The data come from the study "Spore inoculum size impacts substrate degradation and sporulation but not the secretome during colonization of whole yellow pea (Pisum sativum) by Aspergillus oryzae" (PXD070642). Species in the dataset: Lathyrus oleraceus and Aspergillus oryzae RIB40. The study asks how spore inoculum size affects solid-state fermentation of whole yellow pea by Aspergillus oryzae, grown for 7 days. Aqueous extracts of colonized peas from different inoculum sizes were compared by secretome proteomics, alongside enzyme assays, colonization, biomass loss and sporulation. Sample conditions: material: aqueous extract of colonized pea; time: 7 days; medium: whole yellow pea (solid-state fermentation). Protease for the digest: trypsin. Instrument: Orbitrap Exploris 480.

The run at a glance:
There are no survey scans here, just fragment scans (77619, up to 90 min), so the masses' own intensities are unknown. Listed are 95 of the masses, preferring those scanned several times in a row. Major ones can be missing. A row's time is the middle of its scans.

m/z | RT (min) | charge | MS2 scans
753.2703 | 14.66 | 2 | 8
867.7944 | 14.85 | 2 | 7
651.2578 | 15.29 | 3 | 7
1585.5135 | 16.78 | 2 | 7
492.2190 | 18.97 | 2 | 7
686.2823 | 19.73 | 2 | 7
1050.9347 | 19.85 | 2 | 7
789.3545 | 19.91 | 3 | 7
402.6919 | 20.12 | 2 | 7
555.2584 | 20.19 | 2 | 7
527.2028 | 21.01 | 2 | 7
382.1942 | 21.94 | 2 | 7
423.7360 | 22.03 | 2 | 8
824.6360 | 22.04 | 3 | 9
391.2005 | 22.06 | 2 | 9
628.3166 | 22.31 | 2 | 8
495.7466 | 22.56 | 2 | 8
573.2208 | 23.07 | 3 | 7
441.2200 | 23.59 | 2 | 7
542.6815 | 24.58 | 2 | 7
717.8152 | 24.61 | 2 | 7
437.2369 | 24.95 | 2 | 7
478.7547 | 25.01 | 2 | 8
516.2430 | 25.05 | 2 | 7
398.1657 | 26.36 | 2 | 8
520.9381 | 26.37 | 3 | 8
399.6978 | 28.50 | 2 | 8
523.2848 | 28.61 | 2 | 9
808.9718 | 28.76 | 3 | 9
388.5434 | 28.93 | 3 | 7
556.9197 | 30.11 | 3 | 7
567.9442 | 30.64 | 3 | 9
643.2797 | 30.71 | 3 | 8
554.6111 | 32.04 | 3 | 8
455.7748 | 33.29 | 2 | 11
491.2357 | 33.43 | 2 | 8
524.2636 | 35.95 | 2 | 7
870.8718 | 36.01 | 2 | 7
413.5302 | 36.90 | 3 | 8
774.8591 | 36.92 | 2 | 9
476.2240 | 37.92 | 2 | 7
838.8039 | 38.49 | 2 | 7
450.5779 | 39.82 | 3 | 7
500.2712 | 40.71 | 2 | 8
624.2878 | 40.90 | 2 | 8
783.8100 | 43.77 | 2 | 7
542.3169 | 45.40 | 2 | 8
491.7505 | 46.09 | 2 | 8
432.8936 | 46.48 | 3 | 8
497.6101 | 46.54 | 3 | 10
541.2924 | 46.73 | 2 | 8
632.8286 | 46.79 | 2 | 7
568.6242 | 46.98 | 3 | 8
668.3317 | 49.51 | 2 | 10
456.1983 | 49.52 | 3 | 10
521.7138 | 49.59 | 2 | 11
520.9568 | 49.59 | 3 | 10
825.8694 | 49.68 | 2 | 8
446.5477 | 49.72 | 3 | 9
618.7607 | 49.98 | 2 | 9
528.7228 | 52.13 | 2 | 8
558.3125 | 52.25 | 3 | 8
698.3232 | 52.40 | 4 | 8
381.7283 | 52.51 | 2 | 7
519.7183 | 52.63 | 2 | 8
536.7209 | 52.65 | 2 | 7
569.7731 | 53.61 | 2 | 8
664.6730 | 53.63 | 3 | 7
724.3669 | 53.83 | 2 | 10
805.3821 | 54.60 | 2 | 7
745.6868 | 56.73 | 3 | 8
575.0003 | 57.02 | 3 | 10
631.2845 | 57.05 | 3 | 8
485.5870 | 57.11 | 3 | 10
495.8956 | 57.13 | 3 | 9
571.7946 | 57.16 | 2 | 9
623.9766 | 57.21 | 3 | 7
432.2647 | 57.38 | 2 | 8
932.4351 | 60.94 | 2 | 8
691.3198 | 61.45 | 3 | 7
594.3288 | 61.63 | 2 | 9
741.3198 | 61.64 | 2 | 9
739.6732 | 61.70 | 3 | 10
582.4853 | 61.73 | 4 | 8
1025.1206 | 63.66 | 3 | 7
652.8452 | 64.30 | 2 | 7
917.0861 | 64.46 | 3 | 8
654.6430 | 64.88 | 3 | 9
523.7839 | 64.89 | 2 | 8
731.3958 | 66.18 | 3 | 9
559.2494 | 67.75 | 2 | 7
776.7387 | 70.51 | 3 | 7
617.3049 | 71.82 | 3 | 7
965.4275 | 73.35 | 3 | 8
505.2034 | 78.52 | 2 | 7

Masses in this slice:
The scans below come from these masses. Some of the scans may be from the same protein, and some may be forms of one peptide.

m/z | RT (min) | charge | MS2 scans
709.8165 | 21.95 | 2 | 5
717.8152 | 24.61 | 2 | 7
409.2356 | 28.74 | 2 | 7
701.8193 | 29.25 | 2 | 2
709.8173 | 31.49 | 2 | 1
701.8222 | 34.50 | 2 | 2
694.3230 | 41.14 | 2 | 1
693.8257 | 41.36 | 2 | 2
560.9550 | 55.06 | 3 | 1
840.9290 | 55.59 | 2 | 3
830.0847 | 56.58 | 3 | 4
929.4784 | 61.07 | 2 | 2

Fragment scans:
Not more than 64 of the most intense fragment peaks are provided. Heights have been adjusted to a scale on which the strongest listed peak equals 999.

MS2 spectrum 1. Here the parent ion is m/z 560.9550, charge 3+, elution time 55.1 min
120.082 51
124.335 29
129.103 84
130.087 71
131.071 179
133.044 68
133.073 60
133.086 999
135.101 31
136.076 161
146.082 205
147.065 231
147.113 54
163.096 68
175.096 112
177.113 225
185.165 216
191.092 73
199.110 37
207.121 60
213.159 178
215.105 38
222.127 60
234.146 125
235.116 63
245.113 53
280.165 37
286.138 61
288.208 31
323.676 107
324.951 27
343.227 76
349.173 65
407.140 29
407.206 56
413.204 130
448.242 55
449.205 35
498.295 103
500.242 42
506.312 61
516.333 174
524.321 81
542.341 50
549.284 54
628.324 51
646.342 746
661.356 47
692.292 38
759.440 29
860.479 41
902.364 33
Peak labels:
147.113: y1
234.146: y2
349.173: y3
448.242: y4
549.284: y5
646.342: y6
323.676: y6^2+
860.479: y8
213.159: b2
498.295: b5
661.356: b6
129.103: y1-H2O
130.087: y1-NH3
628.324: y6-H2O
185.165: a2
286.138: internal VDA
413.204: internal PTVD
449.205: internal VDAY
133.044: C(cam) immonium
136.076: Y immonium
ID: VIVDAYC[+57.0215]TIPTVDSK
Confidence: confident

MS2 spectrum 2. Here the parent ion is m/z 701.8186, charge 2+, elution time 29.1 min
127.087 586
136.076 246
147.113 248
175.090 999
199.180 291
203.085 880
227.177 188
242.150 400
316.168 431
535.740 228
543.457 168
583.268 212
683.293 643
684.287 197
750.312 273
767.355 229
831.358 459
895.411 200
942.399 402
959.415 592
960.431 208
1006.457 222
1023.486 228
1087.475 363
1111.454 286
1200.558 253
Peak labels:
147.113: y1
831.358: y7
959.415: y8
1087.475: y9
1200.558: y10
203.085: b2
316.168: b3
767.355: y7-CH4SO
895.411: y8-CH4SO
175.090: a2
242.150: internal LQ
136.076: Y immonium
ID: AMLQQDM[+15.9949]TGYTK
Confidence: fairly confident

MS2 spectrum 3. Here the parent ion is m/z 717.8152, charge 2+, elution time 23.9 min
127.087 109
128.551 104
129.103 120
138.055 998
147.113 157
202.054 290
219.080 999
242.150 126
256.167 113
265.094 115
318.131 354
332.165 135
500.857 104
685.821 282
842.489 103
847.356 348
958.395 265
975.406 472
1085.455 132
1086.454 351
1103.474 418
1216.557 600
Peak labels:
147.113: y1
847.356: y7
975.406: y8
1103.474: y9
1216.557: y10
219.080: b2
332.165: b3
129.103: y1-H2O
958.395: y8-NH3
1085.455: y9-H2O
1086.454: y9-NH3
685.821: precursor-CH4SO^2+
242.150: internal LQ
ID: AM[+15.9949]LQQDM[+31.9898]TGYTK
Confidence: doubtful

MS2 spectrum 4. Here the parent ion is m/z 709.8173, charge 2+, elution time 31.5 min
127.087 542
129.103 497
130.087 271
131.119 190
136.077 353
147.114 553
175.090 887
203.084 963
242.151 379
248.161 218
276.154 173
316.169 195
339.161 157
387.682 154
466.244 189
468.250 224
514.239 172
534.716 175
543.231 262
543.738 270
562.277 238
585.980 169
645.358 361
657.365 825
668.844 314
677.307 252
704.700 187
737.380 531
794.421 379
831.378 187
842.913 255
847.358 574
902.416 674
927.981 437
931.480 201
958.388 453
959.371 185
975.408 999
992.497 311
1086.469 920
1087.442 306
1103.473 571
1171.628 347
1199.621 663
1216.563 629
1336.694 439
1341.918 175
Relative to scan 2, the neutral mass is about 16.00 Da heavier. Recurring here: scan 2's b2, b3 and y1. Moved by the same mass: that scan's y7 to 847.358, y8 to 975.408, y9 to 1103.473, y10 to 1216.563.
Peak labels:
147.114: y1
248.161: y2
468.250: y4
847.358: y7
975.408: y8
1103.473: y9
1216.563: y10
203.084: b2
316.169: b3
129.103: y1-H2O
130.087: y1-NH3
958.388: y8-NH3
543.231: y9-H2O^2+
543.738: y9-NH3^2+
175.090: a2
136.077: Y immonium
ID: AMLQQDM[+31.9898]TGYTK
Confidence: fairly confident

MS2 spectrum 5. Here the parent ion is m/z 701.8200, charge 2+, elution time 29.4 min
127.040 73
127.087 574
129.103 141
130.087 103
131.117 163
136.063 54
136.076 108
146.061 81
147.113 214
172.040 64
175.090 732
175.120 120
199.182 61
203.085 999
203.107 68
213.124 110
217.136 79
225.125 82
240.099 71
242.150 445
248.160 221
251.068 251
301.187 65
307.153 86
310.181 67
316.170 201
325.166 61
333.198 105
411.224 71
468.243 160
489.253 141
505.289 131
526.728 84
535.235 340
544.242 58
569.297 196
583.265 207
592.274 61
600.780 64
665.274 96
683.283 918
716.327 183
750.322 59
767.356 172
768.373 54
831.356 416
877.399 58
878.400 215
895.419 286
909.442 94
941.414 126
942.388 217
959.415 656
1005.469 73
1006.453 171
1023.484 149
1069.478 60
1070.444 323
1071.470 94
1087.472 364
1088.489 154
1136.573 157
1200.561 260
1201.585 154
Same precursor as scan 2 and at about the same time. The peaks in common include scan 2's b2, b3, y1, y7, y8, y9 and y10.
Peak labels:
147.113: y1
248.160: y2
411.224: y3
468.243: y4
569.297: y5
716.327: y6
831.356: y7
959.415: y8
1087.472: y9
544.242: y9^2+
1200.561: y10
600.780: y10^2+
203.085: b2
316.170: b3
129.103: y1-H2O
130.087: y1-NH3
767.356: y7-CH4SO
895.419: y8-CH4SO
941.414: y8-H2O
942.388: y8-NH3
1069.478: y9-H2O
1070.444: y9-NH3
535.235: y9-H2O^2+
592.274: y10-NH3^2+
175.090: a2
242.150: internal LQ
136.076: Y immonium
ID: AMLQQDM[+15.9949]TGYTK
Confidence: confident

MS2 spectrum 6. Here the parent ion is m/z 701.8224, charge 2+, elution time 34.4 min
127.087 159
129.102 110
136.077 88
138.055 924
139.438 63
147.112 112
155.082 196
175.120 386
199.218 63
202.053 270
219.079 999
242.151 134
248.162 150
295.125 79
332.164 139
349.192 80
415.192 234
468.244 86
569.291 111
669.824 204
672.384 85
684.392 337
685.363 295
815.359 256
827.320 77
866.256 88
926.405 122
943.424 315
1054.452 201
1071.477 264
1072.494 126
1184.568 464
The same precursor as scan 5, but 5 min later. A modification may sit on another residue here, which would move the fragments between the two sites. Recurring here: that scan's y1, y2, y4 and y5.
Peak labels:
147.112: y1
248.162: y2
468.244: y4
569.291: y5
815.359: y7
943.424: y8
1071.477: y9
1184.568: y10
219.079: b2
332.164: b3
129.102: y1-H2O
1054.452: y9-NH3
155.082: b2-CH4SO
669.824: precursor-CH4SO^2+
242.151: internal LQ
136.077: Y immonium
ID: AM[+15.9949]LQQDMTGYTK
Confidence: confident

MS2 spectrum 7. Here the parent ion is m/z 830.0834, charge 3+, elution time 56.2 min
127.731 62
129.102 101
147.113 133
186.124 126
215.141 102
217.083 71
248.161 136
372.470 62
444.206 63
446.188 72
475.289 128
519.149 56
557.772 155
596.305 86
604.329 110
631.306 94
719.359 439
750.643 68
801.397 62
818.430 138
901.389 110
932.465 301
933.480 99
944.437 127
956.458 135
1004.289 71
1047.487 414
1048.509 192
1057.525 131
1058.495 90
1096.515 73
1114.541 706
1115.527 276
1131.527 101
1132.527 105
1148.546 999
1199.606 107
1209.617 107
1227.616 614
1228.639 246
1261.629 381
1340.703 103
Peak labels:
147.113: y1
248.161: y2
475.289: y4
604.329: y5
719.359: y6
818.430: y7
932.465: y8
1047.487: y9
1148.546: y10
1261.629: y11
446.188: b5
631.306: b7
944.437: b10
1057.525: b11
1114.541: b12
557.772: b12^2+
1227.616: b13
1340.703: b14
129.102: y1-H2O
801.397: y7-NH3
1131.527: y10-NH3
1096.515: b12-H2O
1209.617: b13-H2O
186.124: internal GK
215.141: internal IT
217.083: internal TD
1132.527: y10-NH3 isotope
ID: GTTDAGKPESIGIITDNVDENLTK
Confidence: confident

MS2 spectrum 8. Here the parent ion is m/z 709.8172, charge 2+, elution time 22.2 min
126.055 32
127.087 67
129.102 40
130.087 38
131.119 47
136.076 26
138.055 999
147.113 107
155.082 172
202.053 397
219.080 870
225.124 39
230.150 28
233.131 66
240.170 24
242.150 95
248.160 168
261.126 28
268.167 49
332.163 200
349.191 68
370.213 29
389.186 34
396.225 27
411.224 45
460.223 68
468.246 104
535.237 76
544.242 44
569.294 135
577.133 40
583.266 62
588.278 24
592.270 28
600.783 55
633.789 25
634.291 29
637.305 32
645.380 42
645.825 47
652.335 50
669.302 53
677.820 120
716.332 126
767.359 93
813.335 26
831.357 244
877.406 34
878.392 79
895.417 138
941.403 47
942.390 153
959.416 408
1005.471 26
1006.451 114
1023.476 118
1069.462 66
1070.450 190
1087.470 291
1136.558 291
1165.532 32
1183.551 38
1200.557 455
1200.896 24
Compared with scan 6, this peptide measures about 15.99 Da heavier. The peaks in common include scan 6's b2, b3, y1, y2, y4 and y5. Moved by the same mass: that scan's y7 to 831.357, y8 to 959.416, y9 to 1087.470, y10 to 1200.557.
Peak labels:
147.113: y1
248.160: y2
411.224: y3
468.246: y4
569.294: y5
716.332: y6
831.357: y7
959.416: y8
1087.470: y9
544.242: y9^2+
1200.557: y10
600.783: y10^2+
219.080: b2
332.163: b3
460.223: b4
588.278: b5
129.102: y1-H2O
130.087: y1-NH3
230.150: y2-H2O
652.335: y6-CH4SO
767.359: y7-CH4SO
895.417: y8-CH4SO
941.403: y8-H2O
942.390: y8-NH3
1023.476: y9-CH4SO
1069.462: y9-H2O
1070.450: y9-NH3
535.237: y9-H2O^2+
1136.558: y10-CH4SO
592.270: y10-NH3^2+
155.082: b2-CH4SO
268.167: b3-CH4SO
396.225: b4-CH4SO
677.820: precursor-CH4SO^2+
233.131: internal M[+15.9949]L-CO
242.150: internal LQ
261.126: internal M[+15.9949]L
389.186: internal M[+15.9949]LQ
136.076: Y immonium
ID: AM[+15.9949]LQQDM[+15.9949]TGYTK
Confidence: confident

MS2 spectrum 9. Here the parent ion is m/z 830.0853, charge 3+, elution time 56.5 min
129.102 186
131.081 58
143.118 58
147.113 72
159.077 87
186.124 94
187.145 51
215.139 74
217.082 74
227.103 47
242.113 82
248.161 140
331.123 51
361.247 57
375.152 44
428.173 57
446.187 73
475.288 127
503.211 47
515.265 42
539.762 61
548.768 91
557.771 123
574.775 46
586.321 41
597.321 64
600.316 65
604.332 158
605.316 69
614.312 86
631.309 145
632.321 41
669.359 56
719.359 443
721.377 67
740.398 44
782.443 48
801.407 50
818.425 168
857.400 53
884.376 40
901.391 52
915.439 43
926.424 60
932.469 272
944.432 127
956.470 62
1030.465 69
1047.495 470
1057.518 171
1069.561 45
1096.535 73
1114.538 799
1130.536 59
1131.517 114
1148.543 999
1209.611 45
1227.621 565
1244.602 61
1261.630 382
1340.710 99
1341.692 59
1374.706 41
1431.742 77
Same precursor as scan 7 and at about the same time. Recurring here: scan 7's y4, y5, y6, y7, y8, y9, y10 and y11.
Peak labels:
147.113: y1
248.161: y2
361.247: y3
475.288: y4
604.332: y5
719.359: y6
818.425: y7
932.469: y8
1047.495: y9
1148.543: y10
574.775: y10^2+
1261.630: y11
1374.706: y12
1431.742: y13
159.077: b2
375.152: b4
446.187: b5
503.211: b6
631.309: b7
857.400: b9
944.432: b10
1057.518: b11
1114.538: b12
557.771: b12^2+
1227.621: b13
614.312: b13^2+
1340.710: b14
721.377: b15^2+
129.102: y1-H2O
586.321: y5-H2O
801.407: y7-NH3
915.439: y8-NH3
1030.465: y9-NH3
1130.536: y10-H2O
1131.517: y10-NH3
1244.602: y11-NH3
242.113: b3-H2O
428.173: b5-H2O
926.424: b10-H2O
1096.535: b12-H2O
548.768: b12-H2O^2+
1209.611: b13-H2O
605.316: b13-H2O^2+
131.081: a2
186.124: internal GK
187.145: internal IT-CO
215.139: internal IT
217.082: internal TD
227.103: internal PE
331.123: internal TDN
597.321: internal PESIGI
ID: GTTDAGKPESIGIITDNVDENLTK
Confidence: confident

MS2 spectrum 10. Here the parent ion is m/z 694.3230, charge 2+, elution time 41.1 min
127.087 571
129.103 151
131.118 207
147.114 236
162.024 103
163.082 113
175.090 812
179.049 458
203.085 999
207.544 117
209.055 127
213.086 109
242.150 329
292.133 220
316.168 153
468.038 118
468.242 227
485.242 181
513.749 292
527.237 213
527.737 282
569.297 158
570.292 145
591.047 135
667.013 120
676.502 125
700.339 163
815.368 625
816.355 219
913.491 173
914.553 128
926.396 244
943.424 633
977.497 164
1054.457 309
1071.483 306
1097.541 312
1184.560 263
Peak labels:
147.114: y1
468.242: y4
569.297: y5
700.339: y6
815.368: y7
943.424: y8
1071.483: y9
1184.560: y10
203.085: b2
316.168: b3
129.103: y1-H2O
926.396: y8-NH3
1054.457: y9-NH3
527.237: y9-H2O^2+
527.737: y9-NH3^2+
175.090: a2
242.150: internal LQ
ID: AMLQQDMTGYTK isolated at M+1
Confidence: confident

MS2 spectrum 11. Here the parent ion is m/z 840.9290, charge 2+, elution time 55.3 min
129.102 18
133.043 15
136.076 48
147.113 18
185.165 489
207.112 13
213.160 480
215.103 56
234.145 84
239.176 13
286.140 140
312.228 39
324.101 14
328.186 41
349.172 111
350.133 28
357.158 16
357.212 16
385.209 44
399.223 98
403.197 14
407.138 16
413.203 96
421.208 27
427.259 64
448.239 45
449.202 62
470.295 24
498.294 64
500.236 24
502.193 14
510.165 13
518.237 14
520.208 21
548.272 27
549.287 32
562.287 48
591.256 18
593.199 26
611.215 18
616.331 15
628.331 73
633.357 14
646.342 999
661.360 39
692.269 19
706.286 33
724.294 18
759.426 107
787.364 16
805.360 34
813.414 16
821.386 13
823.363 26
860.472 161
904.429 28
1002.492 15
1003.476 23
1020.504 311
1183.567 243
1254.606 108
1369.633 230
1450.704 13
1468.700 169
The same neutral mass as scan 1, at another charge and at about the same time. Shared peaks include scan 1's b6, y1, y2, y3, y4, y5, y6 and y8.
Peak labels:
147.113: y1
234.145: y2
349.172: y3
448.239: y4
549.287: y5
646.342: y6
759.426: y7
860.472: y8
1020.504: y9
1183.567: y10
1254.606: y11
1369.633: y12
1468.700: y13
213.160: b2
312.228: b3
427.259: b4
498.294: b5
661.360: b6
821.386: b7
129.102: y1-H2O
628.331: y6-H2O
1002.492: y9-H2O
1003.476: y9-NH3
904.429: b8-H2O
185.165: a2
470.295: a5
633.357: a6
215.103: internal VD
286.140: internal VDA
324.101: internal YC[+57.0215]
328.186: internal IVD
350.133: internal DAY
399.223: internal IVDA
413.203: internal PTVD
449.202: internal VDAY
500.236: internal PTVDS
510.165: internal DAYC[+57.0215]
133.043: C(cam) immonium
136.076: Y immonium
ID: VIVDAYC[+57.0215]TIPTVDSK
Confidence: confident

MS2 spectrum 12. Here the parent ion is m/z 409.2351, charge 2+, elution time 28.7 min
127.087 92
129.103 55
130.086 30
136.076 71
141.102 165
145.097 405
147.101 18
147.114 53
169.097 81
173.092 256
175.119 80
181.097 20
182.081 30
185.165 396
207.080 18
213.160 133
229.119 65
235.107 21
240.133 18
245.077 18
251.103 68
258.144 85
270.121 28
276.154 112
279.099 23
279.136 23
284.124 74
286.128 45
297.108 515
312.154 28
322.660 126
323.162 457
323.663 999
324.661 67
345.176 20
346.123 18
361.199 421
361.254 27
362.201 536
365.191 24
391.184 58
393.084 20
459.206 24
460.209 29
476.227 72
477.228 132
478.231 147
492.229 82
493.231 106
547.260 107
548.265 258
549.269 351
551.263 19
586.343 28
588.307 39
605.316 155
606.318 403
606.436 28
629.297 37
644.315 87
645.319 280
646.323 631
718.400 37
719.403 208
Peak labels:
147.114: y1
276.154: y2
391.184: y3
492.229: y4
605.316: y5
718.400: y6
213.160: b2
129.103: y1-H2O
130.086: y1-NH3
258.144: y2-H2O
185.165: a2
ID: VLLTDEK
Confidence: fairly confident

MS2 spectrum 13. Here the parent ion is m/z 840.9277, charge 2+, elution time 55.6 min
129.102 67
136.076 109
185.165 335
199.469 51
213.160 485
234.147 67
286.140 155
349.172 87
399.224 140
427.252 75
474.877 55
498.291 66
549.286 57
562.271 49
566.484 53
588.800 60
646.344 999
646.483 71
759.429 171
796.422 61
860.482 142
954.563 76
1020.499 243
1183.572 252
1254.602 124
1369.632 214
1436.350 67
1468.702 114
The same neutral mass as scan 1, in a different charge state. Recurring here: that scan's b2, b5, y2, y3, y5, y6 and y8.
Peak labels:
234.147: y2
349.172: y3
549.286: y5
646.344: y6
759.429: y7
860.482: y8
1020.499: y9
1183.572: y10
1254.602: y11
1369.632: y12
1468.702: y13
213.160: b2
427.252: b4
498.291: b5
129.102: y1-H2O
185.165: a2
286.140: internal VDA
399.224: internal IVDA
136.076: Y immonium
ID: VIVDAYC[+57.0215]TIPTVDSK
Confidence: confident

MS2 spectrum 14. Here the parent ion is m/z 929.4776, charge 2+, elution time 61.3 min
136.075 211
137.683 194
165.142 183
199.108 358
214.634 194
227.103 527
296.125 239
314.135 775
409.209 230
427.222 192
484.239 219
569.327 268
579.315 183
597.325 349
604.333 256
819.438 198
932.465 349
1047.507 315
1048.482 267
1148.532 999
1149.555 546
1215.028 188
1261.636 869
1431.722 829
Relative to scan 7, this peptide measures about 630.29 Da lighter. The peaks in common include scan 7's y5, y8, y9, y10 and y11. Moved by the same mass: scan 7's b13 to 597.325 (b6 here).
Peak labels:
604.333: y5
932.465: y8
1047.507: y9
1148.532: y10
1261.636: y11
1431.722: y13
227.103: b2
314.135: b3
427.222: b4
484.239: b5
597.325: b6
296.125: b3-H2O
409.209: b4-H2O
579.315: b6-H2O
199.108: a2
569.327: a6
ID: PESIGIITDNVDENLTK
Confidence: confident

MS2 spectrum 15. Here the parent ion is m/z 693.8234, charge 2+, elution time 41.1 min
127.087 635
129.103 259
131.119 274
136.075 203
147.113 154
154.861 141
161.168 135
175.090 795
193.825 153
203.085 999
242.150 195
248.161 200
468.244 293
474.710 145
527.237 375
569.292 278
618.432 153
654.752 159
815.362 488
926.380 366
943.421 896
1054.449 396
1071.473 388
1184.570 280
Compared with scan 2, this peptide measures about 15.99 Da lighter. Recurring here: that scan's b2 and y1. Moved by the same mass: scan 2's y7 to 815.362, y8 to 943.421, y9 to 1071.473, y10 to 1184.570.
Peak labels:
147.113: y1
248.161: y2
468.244: y4
569.292: y5
815.362: y7
943.421: y8
1071.473: y9
1184.570: y10
203.085: b2
129.103: y1-H2O
926.380: y8-NH3
1054.449: y9-NH3
527.237: y9-H2O^2+
175.090: a2
242.150: internal LQ
136.075: Y immonium
ID: AMLQQDMTGYTK
Confidence: confident

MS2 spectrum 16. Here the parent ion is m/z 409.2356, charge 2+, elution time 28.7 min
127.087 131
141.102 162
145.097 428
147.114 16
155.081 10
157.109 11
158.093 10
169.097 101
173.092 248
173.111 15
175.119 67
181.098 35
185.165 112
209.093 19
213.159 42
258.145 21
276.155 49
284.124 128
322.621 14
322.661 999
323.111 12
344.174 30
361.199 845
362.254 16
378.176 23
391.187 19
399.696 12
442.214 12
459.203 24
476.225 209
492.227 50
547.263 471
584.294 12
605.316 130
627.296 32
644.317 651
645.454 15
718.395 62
Same precursor as scan 12 and at about the same time. The peaks in common include that scan's b2, y1, y2, y3, y4, y5 and y6.
Peak labels:
147.114: y1
276.155: y2
391.187: y3
492.227: y4
605.316: y5
718.395: y6
213.159: b2
258.145: y2-H2O
185.165: a2
ID: VLLTDEK
Confidence: fairly confident

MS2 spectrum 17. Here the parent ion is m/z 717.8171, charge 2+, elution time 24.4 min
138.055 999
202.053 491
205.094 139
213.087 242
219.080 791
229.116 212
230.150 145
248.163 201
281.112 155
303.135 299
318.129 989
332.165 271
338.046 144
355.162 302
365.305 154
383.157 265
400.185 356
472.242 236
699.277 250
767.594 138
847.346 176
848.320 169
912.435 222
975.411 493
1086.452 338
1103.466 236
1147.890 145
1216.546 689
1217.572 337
Peak labels:
248.163: y2
847.346: y7
975.411: y8
1103.466: y9
1216.546: y10
219.080: b2
332.165: b3
230.150: y2-H2O
1086.452: y9-NH3
848.320: b7-H2O
ID: AM[+15.9949]LQQDM[+31.9898]TGYTK
Confidence: tentative

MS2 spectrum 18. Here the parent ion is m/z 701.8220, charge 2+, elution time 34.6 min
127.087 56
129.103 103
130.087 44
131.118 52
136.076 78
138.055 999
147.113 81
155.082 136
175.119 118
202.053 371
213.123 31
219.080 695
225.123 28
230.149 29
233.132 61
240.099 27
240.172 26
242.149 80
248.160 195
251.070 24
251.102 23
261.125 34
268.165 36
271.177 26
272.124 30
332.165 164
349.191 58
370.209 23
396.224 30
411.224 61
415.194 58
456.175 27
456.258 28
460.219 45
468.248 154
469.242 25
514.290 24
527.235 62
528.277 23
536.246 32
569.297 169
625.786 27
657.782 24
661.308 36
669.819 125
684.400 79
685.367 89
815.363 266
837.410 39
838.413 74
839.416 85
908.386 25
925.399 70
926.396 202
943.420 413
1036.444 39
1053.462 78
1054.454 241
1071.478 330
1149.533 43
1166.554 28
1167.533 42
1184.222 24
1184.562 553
Same precursor as scan 6 and at about the same time. The peaks in common include that scan's y1, y2, y4, y5, y7, y8, y9 and y10.
Peak labels:
147.113: y1
248.160: y2
411.224: y3
468.248: y4
569.297: y5
815.363: y7
943.420: y8
1071.478: y9
536.246: y9^2+
1184.562: y10
219.080: b2
332.165: b3
460.219: b4
129.103: y1-H2O
130.087: y1-NH3
230.149: y2-H2O
926.396: y8-NH3
1053.462: y9-H2O
1054.454: y9-NH3
527.235: y9-H2O^2+
1166.554: y10-H2O
1167.533: y10-NH3
155.082: b2-CH4SO
268.165: b3-CH4SO
396.224: b4-CH4SO
669.819: precursor-CH4SO^2+
233.132: internal M[+15.9949]L-CO
242.149: internal LQ
261.125: internal M[+15.9949]L
370.209: internal LQQ
136.076: Y immonium
ID: AM[+15.9949]LQQDMTGYTK
Confidence: confident

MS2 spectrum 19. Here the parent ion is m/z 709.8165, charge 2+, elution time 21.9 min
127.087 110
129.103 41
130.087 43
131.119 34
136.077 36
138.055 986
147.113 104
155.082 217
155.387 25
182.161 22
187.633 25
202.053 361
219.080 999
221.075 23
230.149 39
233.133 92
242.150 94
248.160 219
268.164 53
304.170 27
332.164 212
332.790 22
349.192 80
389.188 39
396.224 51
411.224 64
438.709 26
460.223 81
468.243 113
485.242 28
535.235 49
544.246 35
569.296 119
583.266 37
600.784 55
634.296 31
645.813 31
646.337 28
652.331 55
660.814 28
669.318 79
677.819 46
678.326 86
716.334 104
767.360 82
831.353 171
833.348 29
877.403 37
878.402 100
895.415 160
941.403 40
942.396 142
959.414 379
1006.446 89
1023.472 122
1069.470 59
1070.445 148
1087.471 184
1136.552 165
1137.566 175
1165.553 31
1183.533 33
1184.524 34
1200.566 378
Same precursor as scan 8 and at about the same time. The peaks in common include that scan's y5, y6, y7, y8, y9, y9^2+, y10 and y10^2+.
Peak labels:
147.113: y1
248.160: y2
411.224: y3
468.243: y4
569.296: y5
716.334: y6
831.353: y7
959.414: y8
1087.471: y9
544.246: y9^2+
1200.566: y10
600.784: y10^2+
219.080: b2
332.164: b3
460.223: b4
129.103: y1-H2O
130.087: y1-NH3
230.149: y2-H2O
652.331: y6-CH4SO
767.360: y7-CH4SO
895.415: y8-CH4SO
941.403: y8-H2O
942.396: y8-NH3
1023.472: y9-CH4SO
1069.470: y9-H2O
1070.445: y9-NH3
535.235: y9-H2O^2+
1136.552: y10-CH4SO
1183.533: y10-NH3
155.082: b2-CH4SO
268.164: b3-CH4SO
396.224: b4-CH4SO
304.170: a3
677.819: precursor-CH4SO^2+
242.150: internal LQ
389.188: internal M[+15.9949]LQ
136.077: Y immonium
1137.566: y10-CH4SO isotope
ID: AM[+15.9949]LQQDM[+15.9949]TGYTK
Confidence: confident

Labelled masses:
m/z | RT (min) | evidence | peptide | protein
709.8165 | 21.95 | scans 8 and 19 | AM[+15.9949]LQQDM[+15.9949]TGYTK | lapA
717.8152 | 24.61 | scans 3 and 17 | AM[+15.9949]LQQDM[+31.9898]TGYTK (only a guess) | lapA, if the peptide is right
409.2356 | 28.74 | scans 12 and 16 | VLLTDEK | lapA
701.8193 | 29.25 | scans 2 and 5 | AMLQQDM[+15.9949]TGYTK | lapA
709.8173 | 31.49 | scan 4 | AMLQQDM[+31.9898]TGYTK | lapA
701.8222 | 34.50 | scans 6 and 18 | AM[+15.9949]LQQDMTGYTK | lapA
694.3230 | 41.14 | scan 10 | AMLQQDMTGYTK isolated at M+1 | lapA
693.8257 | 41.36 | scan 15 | AMLQQDMTGYTK | lapA
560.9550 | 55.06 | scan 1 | VIVDAYC[+57.0215]TIPTVDSK | lapA
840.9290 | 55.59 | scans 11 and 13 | VIVDAYC[+57.0215]TIPTVDSK | lapA
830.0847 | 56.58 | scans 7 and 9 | GTTDAGKPESIGIITDNVDENLTK | lapA
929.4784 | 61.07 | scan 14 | PESIGIITDNVDENLTK | lapA

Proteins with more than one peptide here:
- Scans 1, 2, 4, 5, 6, 7, 8, 9, 10, 11, 12, 13, 14, 15, 16, 18 and 19: 5 peptides of Leucine aminopeptidase A (lapA, Q2U1F3). These scans cover residues 209-215, 256-291 and 295-309 of its 377 residues. Scans 3 and 17 may belong here too.